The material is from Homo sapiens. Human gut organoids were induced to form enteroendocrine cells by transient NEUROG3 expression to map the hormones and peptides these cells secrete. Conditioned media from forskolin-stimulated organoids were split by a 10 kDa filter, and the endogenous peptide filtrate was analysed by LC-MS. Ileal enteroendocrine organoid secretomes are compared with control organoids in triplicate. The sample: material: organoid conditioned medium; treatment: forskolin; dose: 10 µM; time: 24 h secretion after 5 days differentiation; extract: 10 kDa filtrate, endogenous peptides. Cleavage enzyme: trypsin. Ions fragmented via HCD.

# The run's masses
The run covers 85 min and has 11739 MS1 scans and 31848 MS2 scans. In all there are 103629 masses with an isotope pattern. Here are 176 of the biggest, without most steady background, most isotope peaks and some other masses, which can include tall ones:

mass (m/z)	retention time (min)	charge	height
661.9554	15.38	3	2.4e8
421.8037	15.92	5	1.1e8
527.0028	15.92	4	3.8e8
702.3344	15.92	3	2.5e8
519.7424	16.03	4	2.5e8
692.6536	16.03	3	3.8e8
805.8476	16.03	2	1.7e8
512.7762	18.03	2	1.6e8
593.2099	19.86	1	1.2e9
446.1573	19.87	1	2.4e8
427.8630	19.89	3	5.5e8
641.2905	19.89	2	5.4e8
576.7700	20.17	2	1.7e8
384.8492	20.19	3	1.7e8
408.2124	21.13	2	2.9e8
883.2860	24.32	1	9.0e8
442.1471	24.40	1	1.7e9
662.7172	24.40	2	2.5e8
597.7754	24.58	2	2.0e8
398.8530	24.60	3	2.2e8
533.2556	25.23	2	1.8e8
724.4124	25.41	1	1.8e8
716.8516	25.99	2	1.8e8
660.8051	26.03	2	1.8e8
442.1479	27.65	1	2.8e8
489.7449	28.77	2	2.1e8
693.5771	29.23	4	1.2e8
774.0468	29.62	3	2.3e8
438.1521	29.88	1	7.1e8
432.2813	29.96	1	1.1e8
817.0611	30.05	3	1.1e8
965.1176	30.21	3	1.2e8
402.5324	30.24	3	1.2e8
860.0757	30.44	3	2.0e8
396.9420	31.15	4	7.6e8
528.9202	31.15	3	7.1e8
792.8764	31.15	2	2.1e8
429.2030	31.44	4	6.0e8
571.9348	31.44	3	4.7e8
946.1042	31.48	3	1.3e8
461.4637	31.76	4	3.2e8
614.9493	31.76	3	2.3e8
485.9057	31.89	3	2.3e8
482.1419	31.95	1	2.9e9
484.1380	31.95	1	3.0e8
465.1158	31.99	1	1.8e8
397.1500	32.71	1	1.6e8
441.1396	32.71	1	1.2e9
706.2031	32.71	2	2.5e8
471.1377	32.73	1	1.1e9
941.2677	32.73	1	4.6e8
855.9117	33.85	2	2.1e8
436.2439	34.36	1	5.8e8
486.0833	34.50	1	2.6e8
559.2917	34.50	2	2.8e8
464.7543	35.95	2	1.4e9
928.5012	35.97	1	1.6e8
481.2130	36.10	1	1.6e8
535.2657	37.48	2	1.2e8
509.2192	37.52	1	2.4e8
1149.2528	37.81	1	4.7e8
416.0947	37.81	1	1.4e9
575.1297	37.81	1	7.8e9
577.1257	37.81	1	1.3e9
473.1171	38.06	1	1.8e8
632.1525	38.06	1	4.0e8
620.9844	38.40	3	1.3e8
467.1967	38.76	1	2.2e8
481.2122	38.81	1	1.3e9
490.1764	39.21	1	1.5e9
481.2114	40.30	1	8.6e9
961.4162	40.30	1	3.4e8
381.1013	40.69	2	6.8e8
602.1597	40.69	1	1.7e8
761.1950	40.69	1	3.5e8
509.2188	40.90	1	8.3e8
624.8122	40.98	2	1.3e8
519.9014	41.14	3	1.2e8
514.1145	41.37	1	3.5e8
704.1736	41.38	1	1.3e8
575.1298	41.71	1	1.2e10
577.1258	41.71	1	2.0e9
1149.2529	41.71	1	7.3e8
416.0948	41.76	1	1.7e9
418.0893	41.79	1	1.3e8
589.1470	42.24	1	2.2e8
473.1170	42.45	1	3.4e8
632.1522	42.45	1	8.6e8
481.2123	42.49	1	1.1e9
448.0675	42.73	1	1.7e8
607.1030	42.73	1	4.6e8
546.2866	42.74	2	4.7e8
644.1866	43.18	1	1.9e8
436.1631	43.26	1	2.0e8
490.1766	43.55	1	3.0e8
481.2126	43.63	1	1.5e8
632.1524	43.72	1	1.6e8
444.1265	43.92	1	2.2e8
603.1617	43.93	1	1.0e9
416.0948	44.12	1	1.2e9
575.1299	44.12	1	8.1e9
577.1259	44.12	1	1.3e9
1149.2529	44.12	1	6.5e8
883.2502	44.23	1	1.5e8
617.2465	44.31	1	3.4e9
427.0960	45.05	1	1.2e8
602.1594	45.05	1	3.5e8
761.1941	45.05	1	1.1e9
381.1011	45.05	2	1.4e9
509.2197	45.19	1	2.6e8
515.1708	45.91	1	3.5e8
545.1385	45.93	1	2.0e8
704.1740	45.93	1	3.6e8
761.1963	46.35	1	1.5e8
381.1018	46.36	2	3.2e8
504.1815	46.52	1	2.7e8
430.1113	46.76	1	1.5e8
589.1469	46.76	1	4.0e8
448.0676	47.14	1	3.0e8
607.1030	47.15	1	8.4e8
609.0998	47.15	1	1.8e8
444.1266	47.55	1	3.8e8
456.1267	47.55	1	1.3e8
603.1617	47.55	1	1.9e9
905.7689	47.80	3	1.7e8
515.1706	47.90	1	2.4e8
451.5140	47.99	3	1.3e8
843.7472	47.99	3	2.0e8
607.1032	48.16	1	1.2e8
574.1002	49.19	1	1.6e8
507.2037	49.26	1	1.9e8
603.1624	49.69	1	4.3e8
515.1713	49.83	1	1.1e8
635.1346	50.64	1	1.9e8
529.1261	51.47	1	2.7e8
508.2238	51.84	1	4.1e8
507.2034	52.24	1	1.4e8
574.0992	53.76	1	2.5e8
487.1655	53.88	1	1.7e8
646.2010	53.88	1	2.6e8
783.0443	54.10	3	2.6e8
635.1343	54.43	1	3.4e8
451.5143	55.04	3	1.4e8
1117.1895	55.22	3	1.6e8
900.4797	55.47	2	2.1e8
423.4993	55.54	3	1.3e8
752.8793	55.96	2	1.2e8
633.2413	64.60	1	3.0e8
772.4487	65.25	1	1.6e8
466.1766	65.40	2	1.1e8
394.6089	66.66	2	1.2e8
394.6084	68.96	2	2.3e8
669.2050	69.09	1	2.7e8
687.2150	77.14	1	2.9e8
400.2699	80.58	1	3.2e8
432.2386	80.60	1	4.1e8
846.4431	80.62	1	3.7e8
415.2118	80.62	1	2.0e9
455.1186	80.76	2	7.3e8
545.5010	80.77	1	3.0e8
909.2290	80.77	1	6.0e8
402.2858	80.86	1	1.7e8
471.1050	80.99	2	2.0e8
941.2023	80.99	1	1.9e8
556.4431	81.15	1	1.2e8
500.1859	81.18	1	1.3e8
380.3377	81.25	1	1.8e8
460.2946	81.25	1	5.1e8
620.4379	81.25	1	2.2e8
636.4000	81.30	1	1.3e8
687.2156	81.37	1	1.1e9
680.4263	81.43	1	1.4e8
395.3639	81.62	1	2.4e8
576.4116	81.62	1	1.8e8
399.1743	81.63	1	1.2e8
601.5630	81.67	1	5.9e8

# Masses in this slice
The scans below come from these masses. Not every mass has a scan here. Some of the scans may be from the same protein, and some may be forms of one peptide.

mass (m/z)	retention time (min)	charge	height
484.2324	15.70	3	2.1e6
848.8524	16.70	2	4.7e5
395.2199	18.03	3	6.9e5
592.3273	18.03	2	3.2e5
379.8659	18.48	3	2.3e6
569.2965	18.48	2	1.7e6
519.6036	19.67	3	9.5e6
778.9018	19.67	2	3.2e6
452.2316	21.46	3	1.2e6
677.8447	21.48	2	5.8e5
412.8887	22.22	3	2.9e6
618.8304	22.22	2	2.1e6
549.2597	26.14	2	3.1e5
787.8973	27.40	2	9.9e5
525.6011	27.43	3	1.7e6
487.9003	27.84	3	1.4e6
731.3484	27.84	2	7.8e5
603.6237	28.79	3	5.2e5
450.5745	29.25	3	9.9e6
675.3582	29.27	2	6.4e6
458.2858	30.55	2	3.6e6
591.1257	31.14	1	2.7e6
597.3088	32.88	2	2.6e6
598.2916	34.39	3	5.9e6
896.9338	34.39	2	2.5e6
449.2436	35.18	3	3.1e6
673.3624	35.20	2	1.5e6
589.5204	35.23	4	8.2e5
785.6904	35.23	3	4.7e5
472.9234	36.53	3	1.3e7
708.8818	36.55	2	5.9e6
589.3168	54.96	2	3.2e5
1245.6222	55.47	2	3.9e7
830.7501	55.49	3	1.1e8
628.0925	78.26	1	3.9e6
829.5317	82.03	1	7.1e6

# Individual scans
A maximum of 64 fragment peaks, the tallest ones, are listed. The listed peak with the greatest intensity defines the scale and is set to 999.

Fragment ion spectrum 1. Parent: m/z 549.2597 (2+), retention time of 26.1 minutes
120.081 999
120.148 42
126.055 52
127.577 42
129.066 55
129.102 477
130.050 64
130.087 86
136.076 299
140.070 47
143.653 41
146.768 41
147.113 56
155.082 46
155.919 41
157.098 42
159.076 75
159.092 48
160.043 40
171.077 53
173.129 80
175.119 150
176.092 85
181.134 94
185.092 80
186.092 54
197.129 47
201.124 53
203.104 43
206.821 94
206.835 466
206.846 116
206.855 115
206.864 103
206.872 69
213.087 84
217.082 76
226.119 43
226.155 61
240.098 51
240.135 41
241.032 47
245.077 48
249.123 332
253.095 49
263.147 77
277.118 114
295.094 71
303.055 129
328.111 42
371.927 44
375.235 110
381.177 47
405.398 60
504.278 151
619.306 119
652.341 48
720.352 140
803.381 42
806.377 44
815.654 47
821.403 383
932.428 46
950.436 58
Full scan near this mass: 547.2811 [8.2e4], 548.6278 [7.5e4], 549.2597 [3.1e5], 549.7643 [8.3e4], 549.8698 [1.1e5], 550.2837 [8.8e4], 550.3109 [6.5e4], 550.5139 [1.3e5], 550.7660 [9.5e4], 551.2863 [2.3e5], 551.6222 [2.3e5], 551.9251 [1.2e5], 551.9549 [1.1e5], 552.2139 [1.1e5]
Peak annotations:
120.081	imm. F
175.119	y1
249.123	a2
277.118	b2
375.235	y3
504.278	y4
619.306	y5
720.352	y6
821.403	y7
932.428	y8-H2O
950.436	y8
Match: FETTDESLR (confidence 0.99)

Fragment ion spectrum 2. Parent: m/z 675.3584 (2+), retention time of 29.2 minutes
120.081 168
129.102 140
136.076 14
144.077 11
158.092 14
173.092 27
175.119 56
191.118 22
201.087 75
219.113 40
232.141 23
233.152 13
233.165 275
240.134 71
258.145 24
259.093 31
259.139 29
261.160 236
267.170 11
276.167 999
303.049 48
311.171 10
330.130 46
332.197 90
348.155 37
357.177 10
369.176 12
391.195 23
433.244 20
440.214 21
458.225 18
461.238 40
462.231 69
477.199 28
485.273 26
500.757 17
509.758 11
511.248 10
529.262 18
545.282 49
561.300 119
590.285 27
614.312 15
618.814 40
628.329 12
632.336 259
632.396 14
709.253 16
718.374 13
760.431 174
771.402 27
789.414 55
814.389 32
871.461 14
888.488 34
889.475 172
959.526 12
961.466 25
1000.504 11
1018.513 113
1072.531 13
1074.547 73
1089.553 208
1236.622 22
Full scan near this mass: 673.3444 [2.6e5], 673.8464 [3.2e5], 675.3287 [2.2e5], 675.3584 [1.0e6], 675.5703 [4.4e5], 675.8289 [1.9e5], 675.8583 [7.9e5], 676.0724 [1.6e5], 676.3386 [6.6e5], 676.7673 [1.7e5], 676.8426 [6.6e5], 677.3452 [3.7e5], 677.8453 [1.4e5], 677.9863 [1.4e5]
Peak annotations:
120.081	imm. F
158.092	y1-NH3
173.092	int. AE-CO
175.119	y1
191.118	int. FA-CO
201.087	int. AE
219.113	int. FA
233.165	a2
240.134	int. EK-H2O
258.145	int. EK
259.093	int. EE
259.139	y2-NH3
261.160	b2
276.167	y2
330.130	int. AEE
332.197	b3
348.155	int. FAE
357.177	int. AVAD
391.195	y3
433.244	a4
458.225	int. AEEK
461.238	b4
462.231	y4
477.199	int. FAEE
500.757	y9-H2O++
509.758	y9++
529.262	b10-NH3++
545.282	y10++
561.300	y5
590.285	b5
618.814	y11++
632.336	y6
718.374	b6
760.431	y7
771.402	b7-H2O
789.414	b7
871.461	b8-NH3
888.488	b8
889.475	y8
959.526	b9
1000.504	y9-H2O
1018.513	y9
1072.531	y10-NH3
1074.547	b10
1089.553	y10
1236.622	y11
Match: LFAEEKAVADTR (confidence 0.99)

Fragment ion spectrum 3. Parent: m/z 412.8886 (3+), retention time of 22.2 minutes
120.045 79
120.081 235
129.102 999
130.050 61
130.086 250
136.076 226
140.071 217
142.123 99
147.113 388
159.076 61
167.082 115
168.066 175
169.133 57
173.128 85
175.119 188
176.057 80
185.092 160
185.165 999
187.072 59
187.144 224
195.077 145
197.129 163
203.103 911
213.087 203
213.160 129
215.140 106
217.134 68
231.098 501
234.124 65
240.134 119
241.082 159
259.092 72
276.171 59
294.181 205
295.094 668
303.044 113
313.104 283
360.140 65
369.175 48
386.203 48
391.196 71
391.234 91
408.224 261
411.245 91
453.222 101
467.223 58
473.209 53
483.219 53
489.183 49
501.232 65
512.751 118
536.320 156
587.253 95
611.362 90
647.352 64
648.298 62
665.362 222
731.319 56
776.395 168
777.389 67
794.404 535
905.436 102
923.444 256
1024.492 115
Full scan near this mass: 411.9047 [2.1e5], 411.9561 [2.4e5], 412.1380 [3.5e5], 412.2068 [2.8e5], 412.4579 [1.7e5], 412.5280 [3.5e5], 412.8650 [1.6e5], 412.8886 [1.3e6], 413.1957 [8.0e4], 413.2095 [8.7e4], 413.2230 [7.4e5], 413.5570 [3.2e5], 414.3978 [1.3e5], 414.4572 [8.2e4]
Peak annotations:
120.081	imm. F
129.102	y1-H2O
130.086	y1-NH3
147.113	y1
185.165	a2
213.160	b2
276.171	y2-H2O
294.181	y2
360.140	int. TEE
391.196	y3-NH3
408.224	y3
453.222	y7-H2O++
489.183	int. TEEE
501.232	int. EEKN
512.751	y8++
536.320	y4
647.352	y5-H2O
665.362	y5
776.395	y6-H2O
794.404	y6
905.436	y7-H2O
923.444	y7
1024.492	y8
Match: VITEEEKNFK (confidence 0.99)

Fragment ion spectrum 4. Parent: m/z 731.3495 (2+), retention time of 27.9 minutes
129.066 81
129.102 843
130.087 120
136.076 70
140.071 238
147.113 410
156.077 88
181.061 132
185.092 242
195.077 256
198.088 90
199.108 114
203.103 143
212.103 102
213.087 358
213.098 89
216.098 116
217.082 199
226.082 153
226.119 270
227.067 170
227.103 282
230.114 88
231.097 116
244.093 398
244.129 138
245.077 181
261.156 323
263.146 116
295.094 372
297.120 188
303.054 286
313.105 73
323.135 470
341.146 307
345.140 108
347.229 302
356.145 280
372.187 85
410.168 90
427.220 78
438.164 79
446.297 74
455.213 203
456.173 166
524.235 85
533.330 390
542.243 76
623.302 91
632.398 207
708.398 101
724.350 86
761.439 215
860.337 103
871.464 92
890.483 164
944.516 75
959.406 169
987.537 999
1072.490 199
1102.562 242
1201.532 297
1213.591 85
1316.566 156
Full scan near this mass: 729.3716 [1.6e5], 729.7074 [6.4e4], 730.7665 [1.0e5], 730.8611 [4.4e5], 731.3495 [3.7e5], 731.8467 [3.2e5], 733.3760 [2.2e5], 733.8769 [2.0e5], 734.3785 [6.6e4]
Peak annotations:
129.102	y1-H2O
130.087	y1-NH3
147.113	y1
217.082	a2
227.067	b2-H2O
244.129	y2-NH3
245.077	b2
261.156	y2
372.187	y3-H2O
860.337	b8
944.516	y8
959.406	b9
1072.490	b10
1201.532	b11
Match: DEGTDARDVLENK (confidence 0.98)

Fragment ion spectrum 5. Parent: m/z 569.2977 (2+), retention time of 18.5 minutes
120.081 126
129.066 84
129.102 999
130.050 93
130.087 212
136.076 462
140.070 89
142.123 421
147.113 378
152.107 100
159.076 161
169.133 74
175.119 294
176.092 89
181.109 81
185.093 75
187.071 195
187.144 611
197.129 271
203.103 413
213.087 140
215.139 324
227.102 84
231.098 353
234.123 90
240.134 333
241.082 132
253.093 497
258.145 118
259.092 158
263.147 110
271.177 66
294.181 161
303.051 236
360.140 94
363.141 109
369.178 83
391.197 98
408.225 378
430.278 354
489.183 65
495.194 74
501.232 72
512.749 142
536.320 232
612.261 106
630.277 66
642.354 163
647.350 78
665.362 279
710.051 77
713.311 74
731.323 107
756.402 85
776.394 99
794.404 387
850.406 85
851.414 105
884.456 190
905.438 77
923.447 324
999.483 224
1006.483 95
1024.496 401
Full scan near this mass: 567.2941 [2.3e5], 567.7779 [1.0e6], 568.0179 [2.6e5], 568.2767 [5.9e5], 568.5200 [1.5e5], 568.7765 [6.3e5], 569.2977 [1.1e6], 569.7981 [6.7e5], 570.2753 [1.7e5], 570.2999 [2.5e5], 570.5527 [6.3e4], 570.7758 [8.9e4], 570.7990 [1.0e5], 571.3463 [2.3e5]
Compared with scan 3, this peptide measures about 99.06 Da lighter. Shared peaks include that scan's y2, y3, y4, y5, y6, y7, y8 and y8++.
Peak annotations:
120.081	imm. F
129.102	y1-H2O
130.087	y1-NH3
147.113	y1
187.144	a2
197.129	b2-H2O
215.139	b2
294.181	y2
360.140	int. TEE
391.197	y3-NH3
408.225	y3
489.183	int. TEEE
501.232	int. EEKN
512.749	y8++
536.320	y4
647.350	y5-H2O
665.362	y5
776.394	y6-H2O
794.404	y6
905.438	y7-H2O
923.447	y7
1006.483	y8-H2O
1024.496	y8
Match: ITEEEKNFK (confidence 0.99)

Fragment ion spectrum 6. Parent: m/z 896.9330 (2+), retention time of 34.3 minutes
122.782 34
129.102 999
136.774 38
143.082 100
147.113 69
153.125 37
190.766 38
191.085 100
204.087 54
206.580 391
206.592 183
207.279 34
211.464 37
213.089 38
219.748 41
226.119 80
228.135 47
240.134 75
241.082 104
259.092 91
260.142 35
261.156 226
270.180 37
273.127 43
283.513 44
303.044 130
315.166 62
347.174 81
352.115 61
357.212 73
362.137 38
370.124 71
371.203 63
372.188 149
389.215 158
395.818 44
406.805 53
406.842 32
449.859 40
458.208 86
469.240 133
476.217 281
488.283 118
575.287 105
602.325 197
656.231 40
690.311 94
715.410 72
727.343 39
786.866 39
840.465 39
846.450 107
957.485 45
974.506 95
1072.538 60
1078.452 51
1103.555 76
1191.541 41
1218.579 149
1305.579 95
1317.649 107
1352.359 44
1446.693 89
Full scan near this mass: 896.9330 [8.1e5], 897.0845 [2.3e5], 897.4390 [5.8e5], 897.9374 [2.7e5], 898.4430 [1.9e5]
Peak annotations:
129.102	y1-H2O
147.113	y1
191.085	a2
228.135	int. LN
260.142	int. MK
261.156	y2
347.174	b3
357.212	int. KEV
371.203	y3-H2O
372.188	y3-NH3
389.215	y3
458.208	b4-H2O
476.217	b4
488.283	y4
575.287	b5
602.325	y5
690.311	b6
715.410	y6
846.450	y7
957.485	y8-NH3
974.506	y8
1078.452	b9
1103.555	y9
1191.541	b10
1218.579	y10
1305.579	b11
1317.649	y11
1446.693	y12
Match: SMKEVDEQMLNVQNK (confidence 0.99)

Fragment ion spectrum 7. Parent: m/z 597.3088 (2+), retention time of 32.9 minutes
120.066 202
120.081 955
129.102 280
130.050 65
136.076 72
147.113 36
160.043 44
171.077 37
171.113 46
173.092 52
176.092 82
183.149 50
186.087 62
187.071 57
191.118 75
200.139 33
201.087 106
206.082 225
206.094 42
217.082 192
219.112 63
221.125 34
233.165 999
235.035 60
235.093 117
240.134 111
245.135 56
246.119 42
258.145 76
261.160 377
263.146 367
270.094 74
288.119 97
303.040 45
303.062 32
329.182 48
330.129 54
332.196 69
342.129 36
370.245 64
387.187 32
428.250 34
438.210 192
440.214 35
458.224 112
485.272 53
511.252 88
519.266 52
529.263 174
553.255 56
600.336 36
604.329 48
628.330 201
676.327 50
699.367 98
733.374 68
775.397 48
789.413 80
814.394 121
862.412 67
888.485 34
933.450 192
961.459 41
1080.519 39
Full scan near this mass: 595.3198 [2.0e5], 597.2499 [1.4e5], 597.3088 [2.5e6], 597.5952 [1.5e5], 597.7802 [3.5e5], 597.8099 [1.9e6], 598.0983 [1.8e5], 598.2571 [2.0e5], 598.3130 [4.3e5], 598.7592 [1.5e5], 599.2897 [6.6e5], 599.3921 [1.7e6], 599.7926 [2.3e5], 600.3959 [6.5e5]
Compared with scan 2, the neutral mass is about 156.10 Da lighter. Shared peaks include that scan's b2, b3, b7 and b8. Shifted by that mass: that scan's y2 to 120.066 (y1 here), y3 to 235.093 (y2 here), y7 to 604.329 (y6 here), y8 to 733.374 (y7 here), y9 to 862.412 (y8 here).
Peak annotations:
120.066	y1
120.081	imm. F
171.113	int. AV
173.092	int. AE-CO
187.071	int. AD
191.118	int. FA-CO
200.139	int. KA
201.087	int. AE
217.082	y2-H2O
219.112	int. FA
233.165	a2
235.093	y2
240.134	int. EK-H2O
258.145	int. EK
261.160	b2
288.119	y3-H2O
329.182	int. EKA
330.129	int. AEE
332.196	b3
370.245	int. KAVA
387.187	y4-H2O
428.250	int. EKAV
458.224	y5-H2O
529.263	b10-NH3++
604.329	y6
733.374	y7
789.413	b7
862.412	y8
888.485	b8
933.450	y9
1080.519	y10
Match: LFAEEKAVADT (confidence 0.99)

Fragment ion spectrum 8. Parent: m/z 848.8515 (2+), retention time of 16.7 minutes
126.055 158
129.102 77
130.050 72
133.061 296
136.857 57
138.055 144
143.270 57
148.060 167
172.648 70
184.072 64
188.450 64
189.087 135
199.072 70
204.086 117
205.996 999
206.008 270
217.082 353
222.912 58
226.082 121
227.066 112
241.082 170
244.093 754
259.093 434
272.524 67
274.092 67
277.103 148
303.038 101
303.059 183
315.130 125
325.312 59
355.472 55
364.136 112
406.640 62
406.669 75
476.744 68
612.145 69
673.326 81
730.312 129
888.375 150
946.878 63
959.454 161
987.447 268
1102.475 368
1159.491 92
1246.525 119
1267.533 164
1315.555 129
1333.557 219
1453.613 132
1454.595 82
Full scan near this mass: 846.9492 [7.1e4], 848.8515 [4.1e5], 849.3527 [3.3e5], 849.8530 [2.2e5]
Peak annotations:
130.050	y1-H2O
148.060	y1
189.087	int. SE-CO
199.072	int. SE-H2O
217.082	int. SE
226.082	b2-H2O
227.066	b2-NH3
244.093	b2
259.093	y2-H2O
277.103	y2
315.130	b3
364.136	y3
730.312	b7
888.375	b9
959.454	a10
987.447	b10
1102.475	b11
1246.525	b13
1267.533	y13
1315.555	b14-H2O
1333.557	b14
1453.613	y15
Match: DQADGSRASVDSGSSEE (confidence 0.99)

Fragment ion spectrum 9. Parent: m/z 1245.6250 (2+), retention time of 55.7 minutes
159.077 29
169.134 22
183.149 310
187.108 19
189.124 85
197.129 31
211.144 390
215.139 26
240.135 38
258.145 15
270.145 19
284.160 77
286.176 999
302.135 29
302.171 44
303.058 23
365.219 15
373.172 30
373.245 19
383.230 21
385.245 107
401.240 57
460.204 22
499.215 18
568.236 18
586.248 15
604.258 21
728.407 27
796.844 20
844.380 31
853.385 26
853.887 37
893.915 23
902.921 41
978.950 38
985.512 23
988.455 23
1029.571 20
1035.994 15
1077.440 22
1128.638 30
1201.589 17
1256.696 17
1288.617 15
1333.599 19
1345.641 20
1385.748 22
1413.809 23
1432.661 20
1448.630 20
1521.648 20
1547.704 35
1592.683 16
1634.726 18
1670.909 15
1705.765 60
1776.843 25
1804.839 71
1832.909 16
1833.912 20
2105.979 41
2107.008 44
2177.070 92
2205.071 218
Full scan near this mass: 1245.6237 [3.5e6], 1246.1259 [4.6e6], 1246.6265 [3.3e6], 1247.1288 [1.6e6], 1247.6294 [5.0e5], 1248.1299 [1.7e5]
Peak annotations:
159.077	b2
169.134	int. VP-CO
183.149	int. PL-CO
187.108	int. SV
189.124	y2
197.129	int. VP
211.144	int. PL
215.139	int. TL
240.135	b3-H2O
258.145	b3
284.160	int. STL-H2O
286.176	y3
302.135	int. SVD
302.171	int. STL
373.172	b4
385.245	y4
401.240	int. LVST
460.204	b5
499.215	b6-H2O
586.248	b7-H2O
604.258	b7
796.844	b17++
844.380	b18-H2O++
853.385	b18++
853.887	b18++ isotope
893.915	b19-H2O++
902.921	b19++
988.455	b21-NH3++
1077.440	b11
1201.589	y25-NH3++
1413.809	y15
1521.648	b16
1592.683	b17
1670.909	y17
1705.765	b18
1776.843	a19
1804.839	b19
2105.979	b22
2177.070	a23
2205.071	b23
Match: ASVDSGSSEEQGGSSRALVSTLVPLG (confidence 0.99)

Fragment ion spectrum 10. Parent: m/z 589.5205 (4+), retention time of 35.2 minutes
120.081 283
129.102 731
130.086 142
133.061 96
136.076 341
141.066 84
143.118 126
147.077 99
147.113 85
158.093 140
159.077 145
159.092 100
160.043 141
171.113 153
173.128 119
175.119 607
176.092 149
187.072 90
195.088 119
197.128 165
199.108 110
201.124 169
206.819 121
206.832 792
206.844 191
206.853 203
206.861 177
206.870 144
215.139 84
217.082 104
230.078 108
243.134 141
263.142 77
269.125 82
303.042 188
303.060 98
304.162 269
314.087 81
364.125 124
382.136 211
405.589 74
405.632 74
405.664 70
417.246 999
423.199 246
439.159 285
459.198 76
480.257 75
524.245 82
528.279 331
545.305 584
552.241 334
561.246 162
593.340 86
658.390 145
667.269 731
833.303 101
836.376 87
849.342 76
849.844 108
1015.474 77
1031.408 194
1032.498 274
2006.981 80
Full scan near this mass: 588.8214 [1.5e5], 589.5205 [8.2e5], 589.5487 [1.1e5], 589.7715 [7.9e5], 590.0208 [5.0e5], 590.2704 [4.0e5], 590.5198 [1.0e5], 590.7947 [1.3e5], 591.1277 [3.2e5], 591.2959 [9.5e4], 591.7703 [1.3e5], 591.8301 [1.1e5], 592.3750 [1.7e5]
Peak annotations:
136.076	imm. Y
141.066	int. TG-H2O
143.118	int. GI-CO
158.093	y1-NH3
159.077	int. TG
171.113	int. GI
175.119	y1
195.088	int. HG
199.108	int. PT
215.139	int. LE-CO
217.082	a2
243.134	int. LE
304.162	y2
364.125	b3-H2O
382.136	b3
417.246	y3
423.199	int. HGID
439.159	b4
459.198	int. GTYH
524.245	a5
528.279	y4-NH3
545.305	y4
552.241	b5
658.390	y5
667.269	b6
849.342	b16++
849.844	b16++ isotope
1015.474	y9-NH3
1032.498	y9
Match: DEHGIDPTGTYHGDSDLQLER (confidence 0.99)

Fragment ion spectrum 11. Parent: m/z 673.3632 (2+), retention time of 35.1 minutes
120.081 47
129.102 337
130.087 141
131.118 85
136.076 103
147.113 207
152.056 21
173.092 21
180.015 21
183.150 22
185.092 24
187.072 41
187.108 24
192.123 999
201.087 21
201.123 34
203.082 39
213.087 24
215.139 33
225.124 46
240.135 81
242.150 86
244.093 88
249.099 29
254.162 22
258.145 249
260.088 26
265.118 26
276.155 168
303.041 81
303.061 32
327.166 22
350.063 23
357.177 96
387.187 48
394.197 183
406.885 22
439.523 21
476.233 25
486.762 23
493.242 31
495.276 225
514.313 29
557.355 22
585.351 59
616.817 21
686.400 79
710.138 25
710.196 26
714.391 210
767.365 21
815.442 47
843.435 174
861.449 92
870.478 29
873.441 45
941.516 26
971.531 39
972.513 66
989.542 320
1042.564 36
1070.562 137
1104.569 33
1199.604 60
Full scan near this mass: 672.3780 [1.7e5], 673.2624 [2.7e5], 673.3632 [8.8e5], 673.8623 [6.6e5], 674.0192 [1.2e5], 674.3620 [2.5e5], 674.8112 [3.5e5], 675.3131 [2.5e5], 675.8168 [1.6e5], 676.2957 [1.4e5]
Peak annotations:
120.081	imm. F
129.102	y1-H2O
130.087	y1-NH3
147.113	y1
225.124	b2-NH3
242.150	b2
258.145	y2-H2O
276.155	y2
357.177	b3
387.187	y3-H2O
476.233	y4
486.762	y8-NH3++
495.276	y8++
514.313	int. PRLF
585.351	int. PRLFA
616.817	y10++
714.391	int. PRLFAE
870.478	b7
941.516	b8
971.531	y8-H2O
972.513	y8-NH3
989.542	y8
1042.564	a9
1070.562	b9
1104.569	y9
1199.604	b10
Match: IQDPRLFAEEK (confidence 0.99)

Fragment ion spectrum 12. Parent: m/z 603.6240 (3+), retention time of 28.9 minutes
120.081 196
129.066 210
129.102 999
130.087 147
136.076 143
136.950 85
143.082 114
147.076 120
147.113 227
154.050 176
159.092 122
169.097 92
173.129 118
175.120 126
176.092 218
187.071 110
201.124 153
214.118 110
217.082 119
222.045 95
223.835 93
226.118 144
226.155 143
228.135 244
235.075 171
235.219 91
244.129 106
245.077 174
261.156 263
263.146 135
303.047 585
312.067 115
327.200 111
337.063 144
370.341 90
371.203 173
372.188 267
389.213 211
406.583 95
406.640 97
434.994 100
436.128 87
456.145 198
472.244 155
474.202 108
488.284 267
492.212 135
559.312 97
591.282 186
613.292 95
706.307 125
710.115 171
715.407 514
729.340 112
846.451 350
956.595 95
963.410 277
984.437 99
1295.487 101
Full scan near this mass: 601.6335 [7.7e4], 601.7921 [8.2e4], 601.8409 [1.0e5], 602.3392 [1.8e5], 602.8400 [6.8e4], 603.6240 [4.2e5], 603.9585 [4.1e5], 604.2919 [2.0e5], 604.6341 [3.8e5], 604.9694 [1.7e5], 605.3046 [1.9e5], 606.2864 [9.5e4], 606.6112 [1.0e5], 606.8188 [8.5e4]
Against scan 6, the neutral mass is about 16.00 Da heavier. Recurring here: scan 6's y1, y2, y3, y4, y6 and y7. Shifted by that mass: that scan's b4 to 492.212, b5 to 591.282, b6 to 706.307.
Peak annotations:
129.102	y1-H2O
130.087	y1-NH3
147.113	y1
235.075	b2
244.129	y2-NH3
261.156	y2
327.200	int. LNV
371.203	y3-H2O
372.188	y3-NH3
389.213	y3
472.244	int. KEVD
474.202	b4-H2O
488.284	y4
492.212	b4
591.282	b5
706.307	b6
715.407	y6
846.451	y7
963.410	b8
Match: SM(+15.99)KEVDEQMLNVQNK (confidence 0.99)

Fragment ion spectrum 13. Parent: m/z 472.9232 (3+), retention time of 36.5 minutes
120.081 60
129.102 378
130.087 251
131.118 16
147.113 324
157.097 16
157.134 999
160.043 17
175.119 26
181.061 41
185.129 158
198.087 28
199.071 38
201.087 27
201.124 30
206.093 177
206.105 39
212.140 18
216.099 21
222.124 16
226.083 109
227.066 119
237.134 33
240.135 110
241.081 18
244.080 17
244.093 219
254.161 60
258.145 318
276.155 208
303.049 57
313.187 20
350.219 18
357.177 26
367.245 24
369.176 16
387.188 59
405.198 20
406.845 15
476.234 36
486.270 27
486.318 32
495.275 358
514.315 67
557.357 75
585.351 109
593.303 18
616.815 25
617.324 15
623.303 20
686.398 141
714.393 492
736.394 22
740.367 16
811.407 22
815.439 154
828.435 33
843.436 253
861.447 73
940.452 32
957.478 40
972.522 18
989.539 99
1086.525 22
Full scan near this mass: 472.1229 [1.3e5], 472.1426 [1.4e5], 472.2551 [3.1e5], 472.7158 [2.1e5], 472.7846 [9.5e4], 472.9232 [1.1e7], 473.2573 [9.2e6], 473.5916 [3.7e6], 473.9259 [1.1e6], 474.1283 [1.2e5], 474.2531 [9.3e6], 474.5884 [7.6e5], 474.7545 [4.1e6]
Compared with scan 11, the neutral mass is about 71.04 Da heavier. The peaks in common include scan 11's y1, y2, y4, y8, y8++ and y10++. Moved by the same mass: scan 11's b2 to 313.187 (b3 here).
Peak annotations:
120.081	imm. F
129.102	y1-H2O
130.087	y1-NH3
147.113	y1
157.134	a2
185.129	b2
201.087	int. AE
216.099	int. QD-CO
244.093	int. QD
254.161	int. PR
258.145	y2-H2O
276.155	y2
313.187	b3
357.177	int. IQD
367.245	int. PRL
387.188	y3-H2O
405.198	y3
476.234	y4
486.270	y8-H2O++
495.275	y8++
514.315	int. PRLF
585.351	int. PRLFA
616.815	y10++
623.303	y5
714.393	int. PRLFAE
736.394	y6
972.522	y8-NH3
989.539	y8
Match: AIQDPRLFAEEK (confidence 0.99)

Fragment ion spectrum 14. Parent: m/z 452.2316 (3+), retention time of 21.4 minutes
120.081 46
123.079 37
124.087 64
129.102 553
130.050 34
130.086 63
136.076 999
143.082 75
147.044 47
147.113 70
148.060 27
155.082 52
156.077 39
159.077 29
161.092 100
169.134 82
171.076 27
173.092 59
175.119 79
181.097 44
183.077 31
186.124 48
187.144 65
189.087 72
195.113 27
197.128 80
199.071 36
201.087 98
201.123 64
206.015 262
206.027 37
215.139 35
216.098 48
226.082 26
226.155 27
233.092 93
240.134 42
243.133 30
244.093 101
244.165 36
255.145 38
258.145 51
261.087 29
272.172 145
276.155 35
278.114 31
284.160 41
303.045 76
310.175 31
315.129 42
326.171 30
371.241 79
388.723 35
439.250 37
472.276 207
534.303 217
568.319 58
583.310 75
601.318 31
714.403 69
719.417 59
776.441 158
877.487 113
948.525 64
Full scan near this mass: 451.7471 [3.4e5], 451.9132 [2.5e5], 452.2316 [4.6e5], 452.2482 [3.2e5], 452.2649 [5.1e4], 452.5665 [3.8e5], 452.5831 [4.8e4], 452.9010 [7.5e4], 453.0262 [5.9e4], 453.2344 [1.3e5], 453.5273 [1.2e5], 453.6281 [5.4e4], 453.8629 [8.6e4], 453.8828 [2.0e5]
Peak annotations:
136.076	imm. Y
175.119	y1
186.124	y3++
216.098	int. TGG
255.145	y2-NH3
261.087	b2-NH3
272.172	y2
278.114	b2
315.129	int. NEA
371.241	y3
388.723	y7++
439.250	y8++
534.303	y4
719.417	y6
776.441	y7
877.487	y8
948.525	y9
Match: YNEATGGKYVPR (confidence 0.99)

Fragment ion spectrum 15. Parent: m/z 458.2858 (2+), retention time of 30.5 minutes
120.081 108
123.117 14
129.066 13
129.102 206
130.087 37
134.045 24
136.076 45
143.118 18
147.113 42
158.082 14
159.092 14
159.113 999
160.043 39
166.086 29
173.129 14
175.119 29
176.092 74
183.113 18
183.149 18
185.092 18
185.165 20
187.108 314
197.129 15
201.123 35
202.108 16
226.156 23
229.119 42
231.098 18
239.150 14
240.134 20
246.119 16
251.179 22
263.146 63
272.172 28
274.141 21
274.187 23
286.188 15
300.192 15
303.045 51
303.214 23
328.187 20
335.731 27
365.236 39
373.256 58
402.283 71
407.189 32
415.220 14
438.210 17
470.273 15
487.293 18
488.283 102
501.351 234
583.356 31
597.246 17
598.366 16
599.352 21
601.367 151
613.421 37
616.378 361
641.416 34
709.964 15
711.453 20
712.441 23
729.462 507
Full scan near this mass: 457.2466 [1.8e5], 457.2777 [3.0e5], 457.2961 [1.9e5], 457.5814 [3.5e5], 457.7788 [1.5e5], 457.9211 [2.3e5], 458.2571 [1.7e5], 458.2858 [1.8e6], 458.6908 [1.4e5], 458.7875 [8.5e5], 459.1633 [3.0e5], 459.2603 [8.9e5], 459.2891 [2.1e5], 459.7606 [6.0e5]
Peak annotations:
129.102	y1-H2O
130.087	y1-NH3
147.113	y1
159.113	a2
187.108	b2
201.123	int. LD-CO
229.119	int. LD
251.179	y4++
286.188	y2-NH3
300.192	b3
303.214	y2
328.187	int. VLD
365.236	y6++
402.283	y3
415.220	b4
470.273	int. DVVR
501.351	y4
598.366	y5-H2O
599.352	y5-NH3
616.378	y5
711.453	y6-H2O
712.441	y6-NH3
729.462	y6
Match: SVLDVVRK (confidence 0.99)

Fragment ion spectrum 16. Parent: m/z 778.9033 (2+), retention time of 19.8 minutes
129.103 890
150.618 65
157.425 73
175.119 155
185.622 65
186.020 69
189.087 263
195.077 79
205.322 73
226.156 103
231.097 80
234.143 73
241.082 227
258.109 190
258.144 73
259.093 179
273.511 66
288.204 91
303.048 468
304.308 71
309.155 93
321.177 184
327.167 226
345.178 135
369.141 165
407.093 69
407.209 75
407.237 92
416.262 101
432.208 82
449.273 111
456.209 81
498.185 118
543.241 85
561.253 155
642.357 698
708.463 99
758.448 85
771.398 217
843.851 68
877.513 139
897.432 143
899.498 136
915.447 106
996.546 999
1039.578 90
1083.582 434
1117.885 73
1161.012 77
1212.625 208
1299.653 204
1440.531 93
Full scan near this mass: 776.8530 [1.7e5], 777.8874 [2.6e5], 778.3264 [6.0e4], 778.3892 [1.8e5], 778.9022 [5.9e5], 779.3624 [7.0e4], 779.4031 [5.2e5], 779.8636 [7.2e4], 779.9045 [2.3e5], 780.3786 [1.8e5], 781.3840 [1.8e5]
Peak annotations:
175.119	y1
226.156	int. PK
258.109	int. EQ
258.144	b2
288.204	y2
327.167	b3-H2O
345.178	b3
416.262	y3
432.208	int. KSES
456.209	b4-H2O
543.241	b5-H2O
561.253	b5
642.357	y5
771.398	y6
897.432	b8-H2O
899.498	y7
915.447	b8
996.546	y8
1083.582	y9
1212.625	y10
1299.653	y11
Match: (+42.01)-SKSESPKEPEQLR (confidence 0.98)

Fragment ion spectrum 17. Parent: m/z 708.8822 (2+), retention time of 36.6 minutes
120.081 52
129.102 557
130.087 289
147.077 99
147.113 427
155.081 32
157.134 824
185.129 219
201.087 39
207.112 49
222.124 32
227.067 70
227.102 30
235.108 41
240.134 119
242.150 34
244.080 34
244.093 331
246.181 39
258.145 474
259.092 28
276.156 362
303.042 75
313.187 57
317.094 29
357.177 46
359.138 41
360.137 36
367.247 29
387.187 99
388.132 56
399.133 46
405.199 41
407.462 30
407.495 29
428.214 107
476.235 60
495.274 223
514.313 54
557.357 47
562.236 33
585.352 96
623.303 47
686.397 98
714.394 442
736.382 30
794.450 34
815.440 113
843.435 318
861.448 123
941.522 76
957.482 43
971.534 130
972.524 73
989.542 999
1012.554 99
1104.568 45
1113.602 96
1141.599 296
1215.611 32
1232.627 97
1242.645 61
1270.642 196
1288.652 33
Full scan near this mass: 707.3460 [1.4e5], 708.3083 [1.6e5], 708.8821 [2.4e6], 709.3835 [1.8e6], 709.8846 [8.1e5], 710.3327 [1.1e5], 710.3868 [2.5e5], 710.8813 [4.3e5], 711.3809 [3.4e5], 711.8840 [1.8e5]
Same neutral mass as scan 13, in a different charge state and at about the same time. Recurring here: that scan's y1, y2, y3, y4, y5, y6, y8 and y8++.
Peak annotations:
120.081	imm. F
129.102	y1-H2O
130.087	y1-NH3
147.113	y1
157.134	a2
185.129	b2
201.087	int. AE
242.150	int. IQ
244.093	int. QD
258.145	y2-H2O
259.092	int. EE
276.156	y2
313.187	b3
357.177	int. IQD
367.247	int. PRL
387.187	y3-H2O
405.199	y3
428.214	b4
476.235	y4
495.274	y8++
514.313	int. PRLF
585.352	int. PRLFA
623.303	y5
714.394	int. PRLFAE
736.382	y6
794.450	b7
941.522	b8
971.534	y8-H2O
972.524	y8-NH3
989.542	y8
1012.554	b9
1104.568	y9
1113.602	a10
1141.599	b10
1215.611	y10-NH3
1232.627	y10
1242.645	a11
1270.642	b11
Match: AIQDPRLFAEEK (confidence 0.99)

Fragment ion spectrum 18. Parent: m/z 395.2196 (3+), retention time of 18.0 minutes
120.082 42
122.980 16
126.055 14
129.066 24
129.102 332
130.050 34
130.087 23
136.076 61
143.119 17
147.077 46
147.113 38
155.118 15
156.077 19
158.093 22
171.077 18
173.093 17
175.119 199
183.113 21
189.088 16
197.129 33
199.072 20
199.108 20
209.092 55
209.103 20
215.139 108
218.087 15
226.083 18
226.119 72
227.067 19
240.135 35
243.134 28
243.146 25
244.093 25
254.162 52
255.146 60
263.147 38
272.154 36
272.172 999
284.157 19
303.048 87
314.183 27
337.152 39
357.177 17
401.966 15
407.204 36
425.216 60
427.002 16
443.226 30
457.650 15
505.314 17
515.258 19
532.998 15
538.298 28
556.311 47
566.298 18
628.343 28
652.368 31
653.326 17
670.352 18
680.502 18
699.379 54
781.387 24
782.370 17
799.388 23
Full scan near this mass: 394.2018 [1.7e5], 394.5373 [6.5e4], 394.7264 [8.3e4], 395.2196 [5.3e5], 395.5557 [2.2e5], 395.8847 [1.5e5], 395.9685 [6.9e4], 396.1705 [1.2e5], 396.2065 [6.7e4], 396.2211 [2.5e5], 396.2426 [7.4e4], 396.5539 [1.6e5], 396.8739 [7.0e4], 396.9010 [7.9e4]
Peak annotations:
158.093	y1-NH3
175.119	y1
215.139	a2
226.083	int. EN-H2O
243.134	b2
243.146	int. NK
244.093	int. EN
254.162	y2-H2O
255.146	y2-NH3
272.172	y2
314.183	int. NKA
357.177	b3
443.226	int. ENKA
515.258	y4
538.298	b5-H2O
556.311	b5
628.343	y5
652.368	b6-NH3
699.379	y6
Match: IENKAIQDPR (confidence 0.99)

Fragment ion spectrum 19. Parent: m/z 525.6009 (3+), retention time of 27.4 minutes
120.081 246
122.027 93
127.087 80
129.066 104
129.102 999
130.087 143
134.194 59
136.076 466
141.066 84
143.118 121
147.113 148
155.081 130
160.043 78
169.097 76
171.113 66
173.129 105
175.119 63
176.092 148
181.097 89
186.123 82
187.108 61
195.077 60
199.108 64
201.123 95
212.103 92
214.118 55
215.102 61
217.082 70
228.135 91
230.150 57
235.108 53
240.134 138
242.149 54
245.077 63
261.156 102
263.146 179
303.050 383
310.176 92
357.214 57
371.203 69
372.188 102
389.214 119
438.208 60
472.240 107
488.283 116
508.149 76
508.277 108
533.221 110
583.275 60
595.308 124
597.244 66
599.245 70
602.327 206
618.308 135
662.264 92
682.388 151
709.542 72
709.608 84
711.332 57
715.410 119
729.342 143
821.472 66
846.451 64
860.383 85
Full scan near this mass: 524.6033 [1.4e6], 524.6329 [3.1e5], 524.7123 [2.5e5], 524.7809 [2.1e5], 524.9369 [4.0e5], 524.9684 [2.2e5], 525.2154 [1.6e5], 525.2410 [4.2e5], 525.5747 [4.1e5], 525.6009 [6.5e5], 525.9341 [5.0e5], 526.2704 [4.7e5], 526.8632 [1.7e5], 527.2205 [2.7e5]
Relative to scan 6, the neutral mass is about 218.07 Da lighter. The peaks in common include scan 6's y1, y2, y3, y4, y5, y6 and y7. Shifted by that mass: that scan's b5 to 357.214 (b3 here), b6 to 472.240 (b4 here), b9 to 860.383 (b7 here).
Peak annotations:
129.102	y1-H2O
130.087	y1-NH3
147.113	y1
230.150	a2
240.134	b2-H2O
261.156	y2
357.214	b3
371.203	y3-H2O
372.188	y3-NH3
389.214	y3
472.240	b4
488.283	y4
583.275	b5-H2O
602.327	y5
711.332	b6-H2O
715.410	y6
729.342	b6
846.451	y7
860.383	b7
Match: KEVDEQMLNVQNK (confidence 0.99)

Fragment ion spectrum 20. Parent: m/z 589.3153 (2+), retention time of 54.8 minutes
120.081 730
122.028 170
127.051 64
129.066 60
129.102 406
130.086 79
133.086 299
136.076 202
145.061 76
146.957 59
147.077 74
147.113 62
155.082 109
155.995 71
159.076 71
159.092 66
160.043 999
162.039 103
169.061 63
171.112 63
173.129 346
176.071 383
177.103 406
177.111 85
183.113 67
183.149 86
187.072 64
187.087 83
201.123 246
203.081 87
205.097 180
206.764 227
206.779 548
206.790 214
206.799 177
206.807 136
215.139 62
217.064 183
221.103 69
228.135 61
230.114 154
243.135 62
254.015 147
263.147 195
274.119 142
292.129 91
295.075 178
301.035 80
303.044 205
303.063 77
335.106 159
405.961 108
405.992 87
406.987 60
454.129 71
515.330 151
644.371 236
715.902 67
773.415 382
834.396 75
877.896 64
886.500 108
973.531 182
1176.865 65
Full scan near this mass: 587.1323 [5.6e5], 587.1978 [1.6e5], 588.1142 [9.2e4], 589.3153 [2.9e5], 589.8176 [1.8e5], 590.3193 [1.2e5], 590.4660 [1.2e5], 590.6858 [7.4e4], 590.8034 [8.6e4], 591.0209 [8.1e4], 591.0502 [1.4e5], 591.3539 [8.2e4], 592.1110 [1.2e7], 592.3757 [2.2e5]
Peak annotations:
120.081	imm. F
129.066	y2-H2O
147.077	y2
177.103	a2
187.087	b2-H2O
205.097	b2
228.135	y3-H2O
274.119	b3-H2O
292.129	b3
515.330	y5
644.371	y6
773.415	y7
886.500	y8
973.531	y9
Match: GFSLEELRVAG (confidence 0.99)

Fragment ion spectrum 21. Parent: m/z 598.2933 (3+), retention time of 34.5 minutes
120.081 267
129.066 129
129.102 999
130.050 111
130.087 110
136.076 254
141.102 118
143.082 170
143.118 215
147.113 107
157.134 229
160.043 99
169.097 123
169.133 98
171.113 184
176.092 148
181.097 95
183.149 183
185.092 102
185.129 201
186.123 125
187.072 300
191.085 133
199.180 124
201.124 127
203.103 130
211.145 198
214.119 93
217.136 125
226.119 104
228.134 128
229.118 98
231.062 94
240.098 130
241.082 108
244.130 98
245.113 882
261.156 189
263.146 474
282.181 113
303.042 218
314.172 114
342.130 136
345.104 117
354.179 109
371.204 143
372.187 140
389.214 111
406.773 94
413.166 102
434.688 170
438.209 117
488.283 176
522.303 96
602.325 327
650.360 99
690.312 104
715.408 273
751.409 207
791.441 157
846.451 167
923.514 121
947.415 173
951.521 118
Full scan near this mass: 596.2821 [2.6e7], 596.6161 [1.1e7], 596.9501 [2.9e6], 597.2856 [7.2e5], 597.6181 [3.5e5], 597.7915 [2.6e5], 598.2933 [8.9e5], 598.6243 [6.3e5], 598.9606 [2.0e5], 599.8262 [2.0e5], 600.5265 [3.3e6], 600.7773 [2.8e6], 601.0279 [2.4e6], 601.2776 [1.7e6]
The same neutral mass as scan 6, in a different charge state and at about the same time. Shared peaks include scan 6's b6, y1, y2, y3, y4, y5, y6 and y7.
Peak annotations:
129.102	y1-H2O
130.087	y1-NH3
147.113	y1
191.085	a2
244.130	y2-NH3
261.156	y2
371.204	y3-H2O
372.187	y3-NH3
389.214	y3
488.283	y4
602.325	y5
690.312	b6
715.408	y6
846.451	y7
947.415	b8
Match: SMKEVDEQMLNVQNK (confidence 0.99)

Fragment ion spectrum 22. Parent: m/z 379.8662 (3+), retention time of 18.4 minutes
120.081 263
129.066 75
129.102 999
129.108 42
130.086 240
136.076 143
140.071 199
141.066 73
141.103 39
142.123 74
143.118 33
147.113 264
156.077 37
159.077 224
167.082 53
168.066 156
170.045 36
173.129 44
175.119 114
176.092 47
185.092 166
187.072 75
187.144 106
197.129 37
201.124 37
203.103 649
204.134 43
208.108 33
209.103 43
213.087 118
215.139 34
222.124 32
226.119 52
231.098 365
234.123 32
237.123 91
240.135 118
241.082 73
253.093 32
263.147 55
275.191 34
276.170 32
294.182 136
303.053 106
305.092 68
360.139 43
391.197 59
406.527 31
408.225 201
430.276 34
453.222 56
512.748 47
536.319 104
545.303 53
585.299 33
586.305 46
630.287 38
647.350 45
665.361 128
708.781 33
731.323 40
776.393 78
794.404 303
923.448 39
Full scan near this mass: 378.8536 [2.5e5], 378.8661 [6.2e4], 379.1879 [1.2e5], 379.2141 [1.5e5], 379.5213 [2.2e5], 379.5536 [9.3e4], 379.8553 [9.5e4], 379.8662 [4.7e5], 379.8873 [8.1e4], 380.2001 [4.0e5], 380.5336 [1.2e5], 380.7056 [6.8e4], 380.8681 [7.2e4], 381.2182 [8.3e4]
The same neutral mass as scan 5, at another charge and at about the same time. Recurring here: that scan's y1, y2, y3, y4, y5, y6, y7 and y8++.
Peak annotations:
120.081	imm. F
129.102	y1-H2O
130.086	y1-NH3
147.113	y1
187.144	a2
197.129	b2-H2O
215.139	b2
276.170	y2-H2O
294.182	y2
360.139	int. TEE
391.197	y3-NH3
408.225	y3
453.222	y7-H2O++
512.748	y8++
536.319	y4
647.350	y5-H2O
665.361	y5
776.393	y6-H2O
794.404	y6
923.448	y7
Match: ITEEEKNFK (confidence 0.99)

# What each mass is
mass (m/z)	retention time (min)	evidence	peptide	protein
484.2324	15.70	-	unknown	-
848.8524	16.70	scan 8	DQADGSRASVDSGSSEE	PIGR
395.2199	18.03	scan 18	IENKAIQDPR	PIGR
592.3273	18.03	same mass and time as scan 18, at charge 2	IENKAIQDPR	PIGR
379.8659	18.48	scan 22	ITEEEKNFK	RPL13
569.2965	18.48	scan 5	ITEEEKNFK	RPL13
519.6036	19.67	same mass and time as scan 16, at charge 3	(+42.01)-SKSESPKEPEQLR	HNRNPA1 (or a close relative)
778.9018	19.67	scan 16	(+42.01)-SKSESPKEPEQLR	HNRNPA1 (or a close relative)
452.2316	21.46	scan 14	YNEATGGKYVPR	TUBB4B (or a close relative)
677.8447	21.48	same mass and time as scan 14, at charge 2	YNEATGGKYVPR	TUBB4B (or a close relative)
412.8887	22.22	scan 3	VITEEEKNFK	RPL13
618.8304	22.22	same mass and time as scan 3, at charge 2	VITEEEKNFK	RPL13
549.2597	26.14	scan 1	FETTDESLR	HNRNPA1 (or a close relative)
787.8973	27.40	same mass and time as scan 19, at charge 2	KEVDEQMLNVQNK	TUBB4B (or a close relative)
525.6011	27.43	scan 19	KEVDEQMLNVQNK	TUBB4B (or a close relative)
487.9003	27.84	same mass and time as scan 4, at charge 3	DEGTDARDVLENK	DNM2 (or a close relative)
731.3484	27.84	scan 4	DEGTDARDVLENK	DNM2 (or a close relative)
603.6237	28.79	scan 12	SM(+15.99)KEVDEQMLNVQNK	TUBB4B (or a close relative)
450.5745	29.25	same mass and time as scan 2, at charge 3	LFAEEKAVADTR	PIGR
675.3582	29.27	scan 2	LFAEEKAVADTR	PIGR
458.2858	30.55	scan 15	SVLDVVRK	TUBB4B (or a close relative)
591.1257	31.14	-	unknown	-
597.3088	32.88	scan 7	LFAEEKAVADT	PIGR
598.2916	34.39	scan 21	SMKEVDEQMLNVQNK	TUBB4B (or a close relative)
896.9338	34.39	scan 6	SMKEVDEQMLNVQNK	TUBB4B (or a close relative)
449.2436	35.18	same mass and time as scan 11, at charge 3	IQDPRLFAEEK	PIGR
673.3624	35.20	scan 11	IQDPRLFAEEK	PIGR
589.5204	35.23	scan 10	DEHGIDPTGTYHGDSDLQLER	TUBB4B (or a close relative)
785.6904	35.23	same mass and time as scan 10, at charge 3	DEHGIDPTGTYHGDSDLQLER	TUBB4B (or a close relative)
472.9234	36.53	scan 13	AIQDPRLFAEEK	PIGR
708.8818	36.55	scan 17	AIQDPRLFAEEK	PIGR
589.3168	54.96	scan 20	GFSLEELRVAG	RPL13
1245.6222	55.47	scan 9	ASVDSGSSEEQGGSSRALVSTLVPLG	PIGR
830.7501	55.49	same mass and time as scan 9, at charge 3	ASVDSGSSEEQGGSSRALVSTLVPLG	PIGR
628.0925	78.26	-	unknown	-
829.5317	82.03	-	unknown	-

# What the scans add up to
- Scans 1 and 16: 2 peptides of Heterogeneous nuclear ribonucleoprotein A1 (HNRNPA1, P09651). These scans cover residues 2-14 and 23-31 of its 372 residues. Each could also come from a close relative.
- Scans 2, 7, 8, 9, 11, 13, 17 and 18: 7 peptides of Polymeric immunoglobulin receptor (PIGR, P01833). These scans cover residues 594-648 of its 764 residues.
- Scans 3, 5, 20 and 22: 3 peptides of Large ribosomal subunit protein eL13 (RPL13, P26373). These scans cover residues 75-85 and 168-177 of its 211 residues.
- Scans 6, 10, 12, 14, 15, 19 and 21: 5 peptides of Tubulin beta-4B chain (TUBB4B, P68371). These scans cover residues 26-46, 51-62, 115-122 and 322-336 of its 445 residues. Each could also come from a close relative.